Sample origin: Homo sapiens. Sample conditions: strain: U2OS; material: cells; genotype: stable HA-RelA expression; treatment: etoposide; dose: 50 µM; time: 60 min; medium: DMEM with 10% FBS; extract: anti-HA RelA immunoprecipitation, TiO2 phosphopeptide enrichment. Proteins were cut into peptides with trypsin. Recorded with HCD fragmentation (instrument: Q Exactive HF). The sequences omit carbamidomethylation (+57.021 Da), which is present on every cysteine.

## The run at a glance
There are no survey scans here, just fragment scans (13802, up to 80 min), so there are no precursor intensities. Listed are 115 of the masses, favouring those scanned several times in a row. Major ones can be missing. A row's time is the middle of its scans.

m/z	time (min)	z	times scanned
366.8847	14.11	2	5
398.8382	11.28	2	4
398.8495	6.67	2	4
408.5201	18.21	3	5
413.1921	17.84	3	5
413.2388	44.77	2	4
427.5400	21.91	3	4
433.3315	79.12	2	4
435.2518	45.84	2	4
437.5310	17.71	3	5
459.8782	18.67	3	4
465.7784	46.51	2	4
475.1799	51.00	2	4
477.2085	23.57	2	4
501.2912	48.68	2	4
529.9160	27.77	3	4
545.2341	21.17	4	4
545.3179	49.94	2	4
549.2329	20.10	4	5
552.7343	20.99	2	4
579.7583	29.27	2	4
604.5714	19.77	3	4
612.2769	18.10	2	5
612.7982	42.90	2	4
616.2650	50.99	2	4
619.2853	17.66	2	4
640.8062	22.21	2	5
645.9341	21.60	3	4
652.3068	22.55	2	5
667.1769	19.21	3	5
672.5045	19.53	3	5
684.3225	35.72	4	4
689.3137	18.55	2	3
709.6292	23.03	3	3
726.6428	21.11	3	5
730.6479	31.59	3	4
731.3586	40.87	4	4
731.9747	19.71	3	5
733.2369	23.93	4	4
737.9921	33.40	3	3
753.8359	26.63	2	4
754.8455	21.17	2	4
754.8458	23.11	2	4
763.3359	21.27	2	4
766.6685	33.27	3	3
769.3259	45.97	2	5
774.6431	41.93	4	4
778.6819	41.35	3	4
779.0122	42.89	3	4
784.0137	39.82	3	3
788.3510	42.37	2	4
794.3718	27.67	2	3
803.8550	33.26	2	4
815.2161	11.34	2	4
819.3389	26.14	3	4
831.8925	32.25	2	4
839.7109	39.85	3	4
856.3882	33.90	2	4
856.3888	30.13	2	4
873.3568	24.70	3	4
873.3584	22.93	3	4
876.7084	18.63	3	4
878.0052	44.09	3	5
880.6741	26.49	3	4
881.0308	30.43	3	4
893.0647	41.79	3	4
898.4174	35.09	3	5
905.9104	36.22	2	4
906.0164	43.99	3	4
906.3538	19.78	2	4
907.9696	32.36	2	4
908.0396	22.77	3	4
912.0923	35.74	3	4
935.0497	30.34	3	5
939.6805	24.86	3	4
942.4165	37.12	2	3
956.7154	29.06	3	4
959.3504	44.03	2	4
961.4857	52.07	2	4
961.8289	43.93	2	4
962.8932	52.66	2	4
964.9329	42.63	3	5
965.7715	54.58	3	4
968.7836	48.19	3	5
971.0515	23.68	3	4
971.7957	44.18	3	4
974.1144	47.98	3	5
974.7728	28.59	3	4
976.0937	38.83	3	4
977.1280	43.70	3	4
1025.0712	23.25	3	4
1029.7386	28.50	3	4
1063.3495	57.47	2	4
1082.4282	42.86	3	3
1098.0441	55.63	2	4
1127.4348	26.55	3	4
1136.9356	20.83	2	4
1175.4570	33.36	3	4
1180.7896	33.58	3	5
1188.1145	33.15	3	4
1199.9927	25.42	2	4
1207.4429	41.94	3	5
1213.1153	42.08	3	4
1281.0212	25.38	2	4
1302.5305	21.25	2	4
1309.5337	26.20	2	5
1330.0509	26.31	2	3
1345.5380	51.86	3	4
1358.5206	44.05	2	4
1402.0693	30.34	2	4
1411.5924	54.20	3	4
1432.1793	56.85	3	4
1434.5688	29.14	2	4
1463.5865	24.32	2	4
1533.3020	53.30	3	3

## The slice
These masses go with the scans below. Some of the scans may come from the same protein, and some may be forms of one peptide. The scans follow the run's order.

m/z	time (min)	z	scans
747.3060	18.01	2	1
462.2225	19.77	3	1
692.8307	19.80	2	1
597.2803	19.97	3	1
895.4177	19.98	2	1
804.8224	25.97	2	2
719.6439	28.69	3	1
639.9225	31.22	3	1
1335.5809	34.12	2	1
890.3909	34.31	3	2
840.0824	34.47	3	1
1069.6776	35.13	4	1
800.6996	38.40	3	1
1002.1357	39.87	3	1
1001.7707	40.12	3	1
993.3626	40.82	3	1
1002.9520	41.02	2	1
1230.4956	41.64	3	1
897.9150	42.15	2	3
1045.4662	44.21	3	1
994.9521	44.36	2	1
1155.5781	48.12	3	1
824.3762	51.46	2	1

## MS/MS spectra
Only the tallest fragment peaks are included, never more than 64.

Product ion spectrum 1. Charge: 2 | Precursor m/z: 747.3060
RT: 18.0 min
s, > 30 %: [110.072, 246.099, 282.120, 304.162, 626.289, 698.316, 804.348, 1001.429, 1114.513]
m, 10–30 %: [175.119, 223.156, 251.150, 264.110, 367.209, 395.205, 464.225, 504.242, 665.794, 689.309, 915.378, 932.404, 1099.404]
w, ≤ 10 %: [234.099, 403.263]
Rank 1: GSHIS[+79.9663]QGNEAEER
How sure: 99%
Close rivals: none
Source protein: BRCA1-A complex subunit RAP80 (UIMC1, Q96RL1)
Labelled peaks:
mz,ion
110.072,H immonium
175.119,y1
223.156,int. HI-28
251.150,int. HI
264.110,b3-18
282.120,b3
304.162,y2
367.209,a4
395.205,b4
464.225,b5-98
504.242,y4
626.289,y11-98^2
698.316,precursor-98^2
804.348,y7
915.378,y8-17
932.404,y8
1001.429,y9-98
1099.404,y9
1114.513,y10-98

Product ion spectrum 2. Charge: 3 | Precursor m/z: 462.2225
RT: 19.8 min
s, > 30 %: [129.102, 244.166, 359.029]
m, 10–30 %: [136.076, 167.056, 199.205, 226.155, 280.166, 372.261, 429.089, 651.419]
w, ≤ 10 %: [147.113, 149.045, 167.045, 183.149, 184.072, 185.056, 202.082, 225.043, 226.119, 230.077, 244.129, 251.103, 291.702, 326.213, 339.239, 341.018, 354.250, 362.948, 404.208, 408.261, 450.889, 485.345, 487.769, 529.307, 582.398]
Rank 1: NDYDKS[+79.9663]PIKPK
How sure: 99%
Close rivals: none
Source protein: FERM domain-containing protein 4A (FRMD4A, Q9P2Q2)
Labelled peaks:
mz,ion
129.102,y1-18
136.076,Y immonium
147.113,y1
202.082,a2
226.155,y2-18
230.077,b2
244.166,y2
291.702,y5^2
326.213,y6-98^2
339.239,int. PIK
354.250,y3-18
372.261,y3
485.345,y4
529.307,y9-98^2
582.398,y5
651.419,y6-98

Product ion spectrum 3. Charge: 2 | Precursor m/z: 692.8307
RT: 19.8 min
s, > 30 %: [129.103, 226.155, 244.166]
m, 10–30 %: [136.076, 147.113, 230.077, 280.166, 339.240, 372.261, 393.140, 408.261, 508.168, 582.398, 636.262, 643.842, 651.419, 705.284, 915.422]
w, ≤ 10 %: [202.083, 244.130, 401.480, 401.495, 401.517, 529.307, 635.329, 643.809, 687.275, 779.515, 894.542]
The same neutral mass as scan 2, in a different charge state and at about the same time. The peaks in common include scan 2's b2, y1, y2, y3 and y5.
Rank 1: NDYDKS[+79.9663]PIKPK
How sure: 99%
Close rivals: none
Source protein: FERM domain-containing protein 4A (FRMD4A, Q9P2Q2)
Labelled peaks:
mz,ion
129.103,y1-18
136.076,Y immonium
147.113,y1
202.083,a2
226.155,y2-18
230.077,b2
244.130,int. DK
244.166,y2
339.240,int. PIK
372.261,y3
393.140,b3
508.168,b4
529.307,y9-98^2
582.398,y5
636.262,b5
643.842,precursor-98^2
651.419,y6-98
705.284,b6-98
779.515,y7-98
894.542,y8-98
915.422,b8-98

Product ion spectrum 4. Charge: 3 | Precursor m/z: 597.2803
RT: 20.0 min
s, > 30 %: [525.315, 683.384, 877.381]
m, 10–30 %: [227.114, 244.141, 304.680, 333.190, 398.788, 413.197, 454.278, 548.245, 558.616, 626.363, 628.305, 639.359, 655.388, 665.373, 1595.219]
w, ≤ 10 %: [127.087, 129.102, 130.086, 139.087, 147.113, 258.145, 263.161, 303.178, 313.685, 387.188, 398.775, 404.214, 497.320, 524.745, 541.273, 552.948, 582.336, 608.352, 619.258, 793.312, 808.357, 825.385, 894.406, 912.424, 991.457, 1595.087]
Rank 1: SRPLATGPSS[+79.9663]QSHQEK
How sure: 95%
Close rivals: none
Source protein: BRCA1-A complex subunit RAP80 (UIMC1, Q96RL1)
Labelled peaks:
mz,ion
129.102,y1-18
130.086,y1-17
147.113,y1
227.114,b2-17
244.141,b2
258.145,y2-18
263.161,b5^2
304.680,b6-18^2
313.685,b6^2
333.190,b7-18^2
387.188,y3-17
404.214,y3
413.197,y7-98^2
454.278,b4
497.320,a5
525.315,b5
541.273,y4
608.352,b6-18
626.363,b6
628.305,y5
655.388,a7
665.373,b7-18
683.384,b7
825.385,y7-98
912.424,y8-98

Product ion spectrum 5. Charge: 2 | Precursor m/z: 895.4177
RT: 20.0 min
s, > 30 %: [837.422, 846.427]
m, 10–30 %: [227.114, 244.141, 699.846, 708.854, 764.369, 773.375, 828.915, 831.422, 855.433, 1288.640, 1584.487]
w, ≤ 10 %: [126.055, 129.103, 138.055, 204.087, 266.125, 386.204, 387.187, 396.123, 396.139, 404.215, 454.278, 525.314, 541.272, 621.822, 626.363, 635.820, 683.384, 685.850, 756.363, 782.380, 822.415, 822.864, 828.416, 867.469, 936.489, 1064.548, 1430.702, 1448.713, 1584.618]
The same neutral mass as scan 4, in a different charge state and at about the same time. The peaks in common include that scan's b2, b4, b5, b6, b7, y3 and y4.
Rank 1: SRPLATGPSS[+79.9663]QSHQEK
How sure: 90%
Close rivals: SRPLATGPS[+79.9663]SQSHQEK, 5%
Source protein: BRCA1-A complex subunit RAP80 (UIMC1, Q96RL1)
Labelled peaks (first sequence):
mz,ion
129.103,y1-18
227.114,b2-17
244.141,b2
266.125,int. HQ
386.204,y3-18
387.187,y3-17
404.215,y3
454.278,b4
525.314,b5
541.272,y4
626.363,b6
683.384,b7
708.854,b14-98^2
756.363,y6
773.375,b15-98^2
846.427,precursor-98^2
867.469,b9
936.489,b10-98
1064.548,b11-98
1288.640,b13-98
1448.713,y14-98

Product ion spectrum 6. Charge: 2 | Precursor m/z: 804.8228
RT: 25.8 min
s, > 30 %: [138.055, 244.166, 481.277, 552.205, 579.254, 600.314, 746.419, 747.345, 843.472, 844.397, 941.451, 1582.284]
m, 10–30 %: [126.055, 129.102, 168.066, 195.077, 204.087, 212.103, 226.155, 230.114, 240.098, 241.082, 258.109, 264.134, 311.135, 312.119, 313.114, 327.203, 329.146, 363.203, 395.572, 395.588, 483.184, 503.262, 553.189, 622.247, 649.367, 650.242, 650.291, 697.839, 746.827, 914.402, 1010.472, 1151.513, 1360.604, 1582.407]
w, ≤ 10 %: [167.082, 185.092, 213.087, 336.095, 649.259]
Rank 1: QEAGDS[+79.9663]PPPAPGT[+79.9663]PK
How sure: 99%
Close rivals: none
Source protein: Transcription initiation factor TFIID subunit 6 (TAF6, P49848)
Labelled peaks:
mz,ion
129.102,y1-18
226.155,y2-18
230.114,a2
240.098,b2-18
241.082,b2-17
244.166,y2
258.109,b2
311.135,b3-18
312.119,b3-17
327.203,y3-98
329.146,b3
336.095,int. PGT[+79.9663]
363.203,int. PPPA
481.277,y5-98
483.184,b5-18
579.254,y5
649.367,y7-98
650.291,y6
746.419,y8-98
747.345,y7
843.472,y9-98
844.397,y8
941.451,y9
1010.472,y10-98

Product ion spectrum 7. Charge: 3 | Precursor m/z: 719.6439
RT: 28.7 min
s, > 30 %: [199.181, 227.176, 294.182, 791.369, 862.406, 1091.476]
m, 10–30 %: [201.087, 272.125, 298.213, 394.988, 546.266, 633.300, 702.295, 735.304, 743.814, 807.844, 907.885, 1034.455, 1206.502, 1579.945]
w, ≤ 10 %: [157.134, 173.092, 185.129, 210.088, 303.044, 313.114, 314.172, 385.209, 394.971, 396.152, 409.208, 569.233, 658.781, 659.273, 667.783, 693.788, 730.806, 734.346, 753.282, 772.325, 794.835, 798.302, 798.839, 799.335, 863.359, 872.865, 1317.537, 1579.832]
Rank 1: LLAEAGTS[+79.9663]QDGGDAGTSHDFK
How sure: 95%
Close rivals: none
Source protein: Zinc finger and BTB domain-containing protein 10 (ZBTB10, Q96DT7)
Labelled peaks:
mz,ion
157.134,int. LA-28
173.092,int. AE-28
185.129,int. LA
199.181,a2
201.087,int. AE
227.176,b2
272.125,int. AEA
294.182,y2
298.213,b3
314.172,int. LAE
385.209,int. LAEA
409.208,y3
546.266,y4
633.300,y5
658.781,y13-18^2
659.273,y13-17^2
667.783,y13^2
702.295,y14-98^2
734.346,y6
791.369,y7
862.406,y8
1034.455,y10
1091.476,y11
1206.502,y12
1317.537,y13-17

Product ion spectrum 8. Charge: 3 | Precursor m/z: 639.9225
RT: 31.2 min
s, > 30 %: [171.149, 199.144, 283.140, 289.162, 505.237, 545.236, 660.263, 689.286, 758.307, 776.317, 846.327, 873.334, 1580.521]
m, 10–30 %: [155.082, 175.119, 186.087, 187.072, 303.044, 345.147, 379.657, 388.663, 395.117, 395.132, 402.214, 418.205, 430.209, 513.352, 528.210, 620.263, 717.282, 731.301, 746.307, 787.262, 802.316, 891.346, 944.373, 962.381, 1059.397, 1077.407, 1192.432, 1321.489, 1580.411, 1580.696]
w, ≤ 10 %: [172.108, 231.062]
Rank 1: VVPGQFDDADSS[+79.9663]DSENR
How sure: 99%
Close rivals: none
Source protein: Serine/threonine-protein kinase RIO1 (RIOK1, Q9BRS2)
Labelled peaks:
mz,ion
155.082,int. PG
171.149,a2
175.119,y1
186.087,int. GQ
187.072,int. DA
199.144,b2
231.062,int. DD
283.140,int. PGQ
289.162,y2
345.147,y6-98^2
388.663,y7-98^2
418.205,y3
430.209,int. PGQF
505.237,y4
545.236,int. PGQFD
620.263,y5
660.263,int. PGQFDD
689.286,y6-98
776.317,y7-98
787.262,y6
891.346,y8-98
962.381,y9-98
1077.407,y10-98
1192.432,y11-98

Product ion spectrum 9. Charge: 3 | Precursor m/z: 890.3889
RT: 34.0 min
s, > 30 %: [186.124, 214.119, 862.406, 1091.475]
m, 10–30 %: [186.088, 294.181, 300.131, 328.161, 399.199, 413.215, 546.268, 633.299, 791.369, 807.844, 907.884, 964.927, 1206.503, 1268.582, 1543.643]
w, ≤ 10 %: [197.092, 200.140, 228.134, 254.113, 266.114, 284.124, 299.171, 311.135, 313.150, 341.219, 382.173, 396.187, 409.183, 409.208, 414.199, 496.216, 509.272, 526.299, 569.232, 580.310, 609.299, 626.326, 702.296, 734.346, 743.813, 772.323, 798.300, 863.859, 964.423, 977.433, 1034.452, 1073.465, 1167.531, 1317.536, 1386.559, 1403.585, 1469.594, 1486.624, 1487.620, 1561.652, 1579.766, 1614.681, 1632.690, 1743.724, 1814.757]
Against scan 7, the neutral mass is about 512.24 Da heavier. Shared peaks include scan 7's y4, y5, y6, y7, y8, y10, y11 and y12.
Rank 1: NVNANLLAEAGTS[+79.9663]QDGGDAGTSHDFK
How sure: 98%
Close rivals: none
Source protein: Zinc finger and BTB domain-containing protein 10 (ZBTB10, Q96DT7)
Labelled peaks:
mz,ion
186.088,int. NA
186.124,a2
197.092,b2-17
200.140,int. NL-28
214.119,b2
228.134,int. NL
294.181,y2
299.171,int. ANL
300.131,int. NAN
311.135,b3-17
328.161,b3
341.219,int. NLL
382.173,b4-17
396.187,y7^2
399.199,b4
409.208,y3
413.215,int. NANL
496.216,b5-17
546.268,y4
609.299,b6-17
626.326,b6
633.299,y5
702.296,y14-98^2
734.346,y6
791.369,y7
862.406,y8
977.433,y9
1034.452,y10
1073.465,y11-18
1091.475,y11
1206.503,y12
1317.536,y13-17
1403.585,y14-98
1561.652,b15-17
1632.690,y17-98

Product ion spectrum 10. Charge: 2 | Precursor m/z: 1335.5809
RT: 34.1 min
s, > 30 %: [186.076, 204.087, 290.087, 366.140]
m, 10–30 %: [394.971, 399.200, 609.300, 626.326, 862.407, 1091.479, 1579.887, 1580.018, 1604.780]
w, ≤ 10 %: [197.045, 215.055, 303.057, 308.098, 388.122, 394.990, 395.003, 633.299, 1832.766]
Rank 1: NVNANLLAEAGTS[+79.9663]QDGGDAGTSHDFK picked at isotope +1
How sure: 45%
Close rivals: NVNANLLAEAGT[+79.9663]SQDGGDAGTSHDFK picked at isotope +1, 15%
Source protein: Zinc finger and BTB domain-containing protein 10 (ZBTB10, Q96DT7), if the peptide is right
Labelled peaks (first sequence):
mz,ion
399.200,b4
609.300,b6-17
626.326,b6
633.299,y5
862.407,y8
1091.479,y11
1832.766,y19-98

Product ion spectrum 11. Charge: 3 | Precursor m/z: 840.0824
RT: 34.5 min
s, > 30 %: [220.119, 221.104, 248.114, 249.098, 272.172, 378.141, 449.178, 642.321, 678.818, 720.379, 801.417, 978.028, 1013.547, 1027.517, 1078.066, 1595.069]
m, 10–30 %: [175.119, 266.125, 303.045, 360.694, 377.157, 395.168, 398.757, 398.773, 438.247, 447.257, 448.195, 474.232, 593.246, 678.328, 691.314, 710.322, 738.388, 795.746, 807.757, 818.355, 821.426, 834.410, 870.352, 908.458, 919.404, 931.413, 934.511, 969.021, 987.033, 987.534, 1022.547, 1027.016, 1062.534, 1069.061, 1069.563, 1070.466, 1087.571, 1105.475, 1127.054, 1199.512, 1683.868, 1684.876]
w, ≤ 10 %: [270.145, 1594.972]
Rank 1: QHEAPSNRPLNELLTPQGPS[+79.9663]PR
How sure: 90%
Close rivals: none
Source protein: Serine/threonine-protein kinase A-Raf (ARAF, P10398)
Labelled peaks:
mz,ion
175.119,y1
248.114,b2-18
249.098,b2-17
266.125,b2
272.172,y2
360.694,y7-98^2
377.157,b3-18
378.141,b3-17
395.168,b3
438.247,y4-98
448.195,b4-18
449.178,b4-17
593.246,y5
678.328,b12-18^2
678.818,b12-17^2
720.379,y7-98
818.355,y7
821.426,y8-98
834.410,precursor-17^3
919.404,y8
934.511,y9-98
978.028,y18-98^2
1013.547,y19-98^2
1027.016,y18^2
1027.517,y18^2 M+1
1062.534,y19^2
1078.066,y20-98^2
1127.054,y20^2

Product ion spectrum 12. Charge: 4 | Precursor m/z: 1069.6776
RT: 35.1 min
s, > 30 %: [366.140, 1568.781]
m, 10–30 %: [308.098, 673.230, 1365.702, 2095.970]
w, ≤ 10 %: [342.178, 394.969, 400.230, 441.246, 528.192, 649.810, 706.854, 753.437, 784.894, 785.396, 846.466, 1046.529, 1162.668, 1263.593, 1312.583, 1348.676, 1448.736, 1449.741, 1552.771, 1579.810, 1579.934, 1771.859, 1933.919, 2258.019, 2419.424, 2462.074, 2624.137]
Rank 1: unassigned

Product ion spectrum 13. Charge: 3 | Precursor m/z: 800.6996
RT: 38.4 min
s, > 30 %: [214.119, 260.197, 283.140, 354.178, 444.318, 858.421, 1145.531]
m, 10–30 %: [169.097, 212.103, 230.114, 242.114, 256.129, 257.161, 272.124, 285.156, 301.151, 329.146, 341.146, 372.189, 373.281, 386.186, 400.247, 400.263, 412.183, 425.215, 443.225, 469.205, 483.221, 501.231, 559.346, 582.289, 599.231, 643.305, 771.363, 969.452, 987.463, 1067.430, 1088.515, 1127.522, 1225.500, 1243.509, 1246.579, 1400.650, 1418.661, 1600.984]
Rank 1: AAAASAAEAGIATTGTEDS[+79.9663]DDALLK
How sure: 99%
Close rivals: none
Source protein: Putative PIP5K1A and PSMD4-like protein (PIPSL, A2A3N6) (or a close relative)
Labelled peaks:
mz,ion
212.103,int. AAS-18
214.119,b3
230.114,int. AAS
257.161,a4
260.197,y2
272.124,int. AAE
285.156,b4
301.151,int. AAAS
329.146,int. AEAG
354.178,b5-18
372.189,b5
373.281,y3
412.183,y7-18^2
425.215,b6-18
443.225,b6
444.318,y4
559.346,y5
643.305,b8
771.363,b10
858.421,y8-98
987.463,y9-98
1067.430,y9-18
1088.515,y10-98
1145.531,y11-98
1225.500,y11-18
1243.509,y11
1246.579,y12-98
1418.661,y14-98

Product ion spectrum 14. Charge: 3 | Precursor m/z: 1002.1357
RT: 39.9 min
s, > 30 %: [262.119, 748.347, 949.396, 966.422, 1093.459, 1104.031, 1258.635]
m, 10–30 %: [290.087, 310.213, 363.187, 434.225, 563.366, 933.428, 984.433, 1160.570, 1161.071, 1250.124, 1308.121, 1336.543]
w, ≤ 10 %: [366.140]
Rank 1: GFGEPVLPRPPS[+79.9663]LIQNECGQGEQASEK
How sure: 90%
Close rivals: none
Source protein: BRCA1-A complex subunit RAP80 (UIMC1, Q96RL1)
Labelled peaks:
mz,ion
262.119,b3
310.213,int. PVL
363.187,y3
434.225,y4
563.366,int. PVLPR
748.347,y7
933.428,y9
1093.459,y10
1104.031,y20-98^2
1160.570,y21-98^2
1161.071,y21-98^2 M+1
1258.635,y23-98^2
1336.543,y12

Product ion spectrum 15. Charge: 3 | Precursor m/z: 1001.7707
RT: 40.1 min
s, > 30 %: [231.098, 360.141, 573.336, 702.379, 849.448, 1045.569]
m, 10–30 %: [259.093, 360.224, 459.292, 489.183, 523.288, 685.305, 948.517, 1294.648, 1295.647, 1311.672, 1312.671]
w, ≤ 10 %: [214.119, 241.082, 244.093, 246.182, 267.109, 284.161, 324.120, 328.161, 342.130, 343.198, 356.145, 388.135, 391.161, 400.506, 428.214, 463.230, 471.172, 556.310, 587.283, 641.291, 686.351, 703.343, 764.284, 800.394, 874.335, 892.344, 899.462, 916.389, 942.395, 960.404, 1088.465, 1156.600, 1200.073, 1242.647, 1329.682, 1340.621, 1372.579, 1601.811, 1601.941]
Rank 1: TEEEPVSGSSGSWDQSS[+79.9663]QPVFENVNVK
How sure: 90%
Close rivals: TEEEPVSGSSGSWDQS[+79.9663]SQPVFENVNVK, 5%
Source protein: BRCA1-A complex subunit RAP80 (UIMC1, Q96RL1)
Labelled peaks (first sequence):
mz,ion
214.119,int. NV
231.098,b2
241.082,int. EE-18
244.093,int. DQ
246.182,y2
259.093,int. EE
284.161,int. PVS
328.161,int. NVN
342.130,b3-18
343.198,y3-17
356.145,int. EEP
360.141,b3
360.224,y3
388.135,int. EEE
391.161,int. FEN
428.214,int. PVSGS
459.292,y4
471.172,b4-18
489.183,b4
523.288,y9^2
556.310,y5-17
573.336,y5
587.283,int. PVFEN
685.305,b6
686.351,int. PVFENV
702.379,y6
849.448,y7
916.389,b9
948.517,y8
1045.569,y9
1156.600,y10-17
1242.647,y11-98
1329.682,y12-98
1340.621,y11

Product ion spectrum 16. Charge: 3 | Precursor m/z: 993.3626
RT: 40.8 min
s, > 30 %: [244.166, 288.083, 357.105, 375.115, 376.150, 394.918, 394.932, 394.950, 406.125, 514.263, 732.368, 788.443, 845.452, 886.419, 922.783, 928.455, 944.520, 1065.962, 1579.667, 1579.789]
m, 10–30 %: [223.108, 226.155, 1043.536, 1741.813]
Rank 1: DGDSYDPYDFS[+79.9663]DTEEEM[+15.9949]PQVHT[+79.9663]PK
How sure: 25%
Close rivals: DGDSYDPYDFSDT[+79.9663]EEEM[+15.9949]PQVHT[+79.9663]PK, 15%; DGDSYDPY[+79.9663]DFSDTEEEM[+15.9949]PQVHT[+79.9663]PK, 15%
Source protein: DNA replication licensing factor MCM3 (MCM3, P25205), if the peptide is right
Labelled peaks (first sequence):
mz,ion
226.155,y2-18
244.166,y2
288.083,b3
357.105,b4-18
375.115,b4
376.150,int. YDP
406.125,int. EEM[+15.9949]
788.443,y7-98
886.419,y7

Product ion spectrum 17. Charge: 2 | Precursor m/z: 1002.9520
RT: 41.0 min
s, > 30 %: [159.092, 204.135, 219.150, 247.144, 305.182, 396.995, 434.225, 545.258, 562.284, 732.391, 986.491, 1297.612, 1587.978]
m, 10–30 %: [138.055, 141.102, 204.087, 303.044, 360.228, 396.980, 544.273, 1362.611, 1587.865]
Rank 1: VFIWNNM[+15.9949]GS[+79.9663]QGIQETGK
How sure: 95%
Close rivals: none
Source protein: Zinc finger and BTB domain-containing protein 10 (ZBTB10, Q96DT7)
Labelled peaks:
mz,ion
159.092,W immonium
204.135,y2
219.150,a2
247.144,b2
305.182,y3
360.228,b3
434.225,y4
544.273,y5-18
545.258,y5-17
562.284,y5
732.391,y7
986.491,y10-98

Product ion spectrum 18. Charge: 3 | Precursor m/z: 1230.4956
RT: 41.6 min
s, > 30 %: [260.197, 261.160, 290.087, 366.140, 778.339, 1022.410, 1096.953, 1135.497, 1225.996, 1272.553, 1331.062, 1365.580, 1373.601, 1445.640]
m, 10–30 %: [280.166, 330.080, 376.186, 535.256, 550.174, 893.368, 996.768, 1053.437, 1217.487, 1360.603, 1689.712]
Rank 1: FLDDDGSIS[+79.9663]PIEESTAEDEDATHLEDNECDIK
How sure: 60%
Close rivals: FLDDDGS[+79.9663]ISPIEESTAEDEDATHLEDNECDIK, 10%; FLDDDGSISPIEES[+79.9663]TAEDEDATHLEDNECDIK, 10%; FLDDDGSISPIEEST[+79.9663]AEDEDATHLEDNECDIK, 5%
Source protein: TATA box-binding protein-associated factor RNA polymerase I subunit D (TAF1D, Q9H5J8)
Labelled peaks (first sequence):
mz,ion
260.197,y2
261.160,b2
376.186,b3
535.256,y4
778.339,y6
893.368,y7
1022.410,y8
1135.497,y9
1272.553,y10
1373.601,y11

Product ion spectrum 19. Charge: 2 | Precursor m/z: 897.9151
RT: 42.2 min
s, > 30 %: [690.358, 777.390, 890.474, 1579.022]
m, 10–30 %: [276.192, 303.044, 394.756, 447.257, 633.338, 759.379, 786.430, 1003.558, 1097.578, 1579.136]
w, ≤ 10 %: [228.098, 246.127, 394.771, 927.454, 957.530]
Rank 1: unidentified

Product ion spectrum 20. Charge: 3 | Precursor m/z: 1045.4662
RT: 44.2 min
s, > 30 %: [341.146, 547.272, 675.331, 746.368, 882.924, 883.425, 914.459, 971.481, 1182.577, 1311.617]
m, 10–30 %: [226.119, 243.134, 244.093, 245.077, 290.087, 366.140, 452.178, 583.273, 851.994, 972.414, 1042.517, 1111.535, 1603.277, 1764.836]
Rank 1: GADEEVELEGLEPQDLEAS[+79.9663]AGPAAGAAEEAK picked at isotope +1
How sure: 90%
Close rivals: none
Source protein: Zinc finger and BTB domain-containing protein 10 (ZBTB10, Q96DT7)
Labelled peaks:
mz,ion
226.119,int. PQ
243.134,int. EL
244.093,b3
245.077,int. DE
341.146,int. PQD
547.272,y5
583.273,int. PQDLE
675.331,y7
746.368,y8
882.924,y19-98^2
883.425,y19-98^2 M+1
914.459,y10
971.481,y11
972.414,b9
1042.517,y12
1111.535,y13-98
1182.577,y14-98
1311.617,y15-98
1764.836,y19-98

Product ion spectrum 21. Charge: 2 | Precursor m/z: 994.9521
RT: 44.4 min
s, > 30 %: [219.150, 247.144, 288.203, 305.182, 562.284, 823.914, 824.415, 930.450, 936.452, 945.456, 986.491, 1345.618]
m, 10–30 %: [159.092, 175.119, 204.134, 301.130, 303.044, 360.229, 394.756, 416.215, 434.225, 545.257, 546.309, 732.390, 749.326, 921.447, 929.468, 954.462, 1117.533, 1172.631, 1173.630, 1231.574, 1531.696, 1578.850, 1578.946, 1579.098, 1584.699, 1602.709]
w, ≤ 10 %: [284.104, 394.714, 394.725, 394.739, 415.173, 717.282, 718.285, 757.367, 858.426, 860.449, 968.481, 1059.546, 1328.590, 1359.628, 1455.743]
Against scan 17, the neutral mass is about 16.00 Da lighter. Shared peaks include that scan's b2, b3, y2, y3, y4, y5 and y7.
Rank 1: VFIWNNMGS[+79.9663]QGIQETGK
How sure: 99%
Close rivals: none
Source protein: Zinc finger and BTB domain-containing protein 10 (ZBTB10, Q96DT7)
Labelled peaks:
mz,ion
159.092,W immonium
204.134,y2
219.150,a2
247.144,b2
301.130,int. WN
305.182,y3
360.229,b3
415.173,int. WNN
416.215,y4-18
434.225,y4
545.257,y5-17
546.309,b4
562.284,y5
732.390,y7
757.367,b6-17
860.449,y8
929.468,y9-98
986.491,y10-98
1117.533,y11-98
1231.574,y12-98
1345.618,y13-98
1531.696,y14-98

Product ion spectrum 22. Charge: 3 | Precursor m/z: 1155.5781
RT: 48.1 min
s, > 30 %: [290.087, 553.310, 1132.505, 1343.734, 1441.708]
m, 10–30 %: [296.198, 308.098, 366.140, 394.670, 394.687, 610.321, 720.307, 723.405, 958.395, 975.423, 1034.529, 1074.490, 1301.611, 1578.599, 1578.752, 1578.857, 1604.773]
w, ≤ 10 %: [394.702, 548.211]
Rank 1: ATM[+15.9949]AQNENVVVQPVVAENIPVIPLSDS[+79.9663]PPPSR
How sure: 60%
Close rivals: none
Source protein: NK-tumor recognition protein (NKTR, P30414), if the peptide is right
Labelled peaks:
mz,ion
296.198,int. PVV
553.310,y5
610.321,int. PVVAEN
720.307,y6
958.395,b9-17
975.423,b9
1034.529,y10-98
1074.490,b10
1132.505,y10
1301.611,b12
1343.734,y13-98
1441.708,y13

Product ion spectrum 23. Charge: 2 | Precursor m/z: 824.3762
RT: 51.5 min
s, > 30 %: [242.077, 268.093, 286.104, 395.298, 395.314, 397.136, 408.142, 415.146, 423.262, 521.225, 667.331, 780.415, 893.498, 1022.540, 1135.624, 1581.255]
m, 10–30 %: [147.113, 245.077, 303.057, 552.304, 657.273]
Rank 1: S[+79.9663]TDELEIIDEYIK
How sure: 55%
Close rivals: ST[+79.9663]DELEIIDEYIK, 40%
Source protein: Transcription factor RelB (RELB, Q01201)
Labelled peaks (first sequence):
mz,ion
147.113,y1
245.077,int. DE
286.104,b3-98
408.142,int. DEY
415.146,b4-98
423.262,y3
521.225,int. IDEY
552.304,y4
657.273,b6-98
667.331,y5
780.415,y6
893.498,y7
1022.540,y8
1135.624,y9

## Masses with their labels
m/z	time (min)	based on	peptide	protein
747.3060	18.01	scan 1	GSHIS[+79.9663]QGNEAEER	UIMC1
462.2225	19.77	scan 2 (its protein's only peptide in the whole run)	NDYDKS[+79.9663]PIKPK	FRMD4A (rests on one peptide)
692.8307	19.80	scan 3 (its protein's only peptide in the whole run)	NDYDKS[+79.9663]PIKPK	FRMD4A (rests on one peptide)
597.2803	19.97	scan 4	SRPLATGPSS[+79.9663]QSHQEK	UIMC1
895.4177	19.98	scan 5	SRPLATGPSS[+79.9663]QSHQEK (site uncertain)	UIMC1
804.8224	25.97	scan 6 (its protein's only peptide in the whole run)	QEAGDS[+79.9663]PPPAPGT[+79.9663]PK	TAF6 (rests on one peptide)
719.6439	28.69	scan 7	LLAEAGTS[+79.9663]QDGGDAGTSHDFK	ZBTB10
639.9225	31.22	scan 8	VVPGQFDDADSS[+79.9663]DSENR	RIOK1
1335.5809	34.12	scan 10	NVNANLLAEAGTS[+79.9663]QDGGDAGTSHDFK picked at isotope +1 (only a guess)	ZBTB10, if the peptide is right
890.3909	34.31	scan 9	NVNANLLAEAGTS[+79.9663]QDGGDAGTSHDFK	ZBTB10
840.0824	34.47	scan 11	QHEAPSNRPLNELLTPQGPS[+79.9663]PR	ARAF
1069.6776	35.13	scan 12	unlabelled	-
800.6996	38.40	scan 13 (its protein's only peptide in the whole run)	AAAASAAEAGIATTGTEDS[+79.9663]DDALLK	PIPSL (or a close relative) (rests on one peptide)
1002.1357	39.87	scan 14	GFGEPVLPRPPS[+79.9663]LIQNECGQGEQASEK	UIMC1
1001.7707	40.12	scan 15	TEEEPVSGSSGSWDQSS[+79.9663]QPVFENVNVK (site uncertain)	UIMC1
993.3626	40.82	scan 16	DGDSYDPYDFS[+79.9663]DTEEEM[+15.9949]PQVHT[+79.9663]PK (only a guess)	MCM3, if the peptide is right
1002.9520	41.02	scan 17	VFIWNNM[+15.9949]GS[+79.9663]QGIQETGK	ZBTB10
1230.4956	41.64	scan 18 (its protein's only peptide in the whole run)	FLDDDGSIS[+79.9663]PIEESTAEDEDATHLEDNECDIK (site uncertain)	TAF1D (rests on one peptide)
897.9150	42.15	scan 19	unlabelled	-
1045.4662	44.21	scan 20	GADEEVELEGLEPQDLEAS[+79.9663]AGPAAGAAEEAK picked at isotope +1	ZBTB10
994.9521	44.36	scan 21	VFIWNNMGS[+79.9663]QGIQETGK	ZBTB10
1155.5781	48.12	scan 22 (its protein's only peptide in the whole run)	ATM[+15.9949]AQNENVVVQPVVAENIPVIPLSDS[+79.9663]PPPSR (uncertain)	NKTR, if the peptide is right (rests on one peptide)
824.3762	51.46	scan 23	S[+79.9663]TDELEIIDEYIK (site uncertain)	RELB

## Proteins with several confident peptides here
- Scans 1, 4, 5, 14 and 15: 4 peptides of BRCA1-A complex subunit RAP80 (UIMC1, Q96RL1). These scans cover residues 131-146, 167-179, 189-215 and 319-345 of its 719 residues.
- Scans 7, 9, 17, 20 and 21: 4 peptides of Zinc finger and BTB domain-containing protein 10 (ZBTB10, Q96DT7). These scans cover residues 62-92, 557-573 and 635-660 of its 871 residues. Scan 10 may belong here too.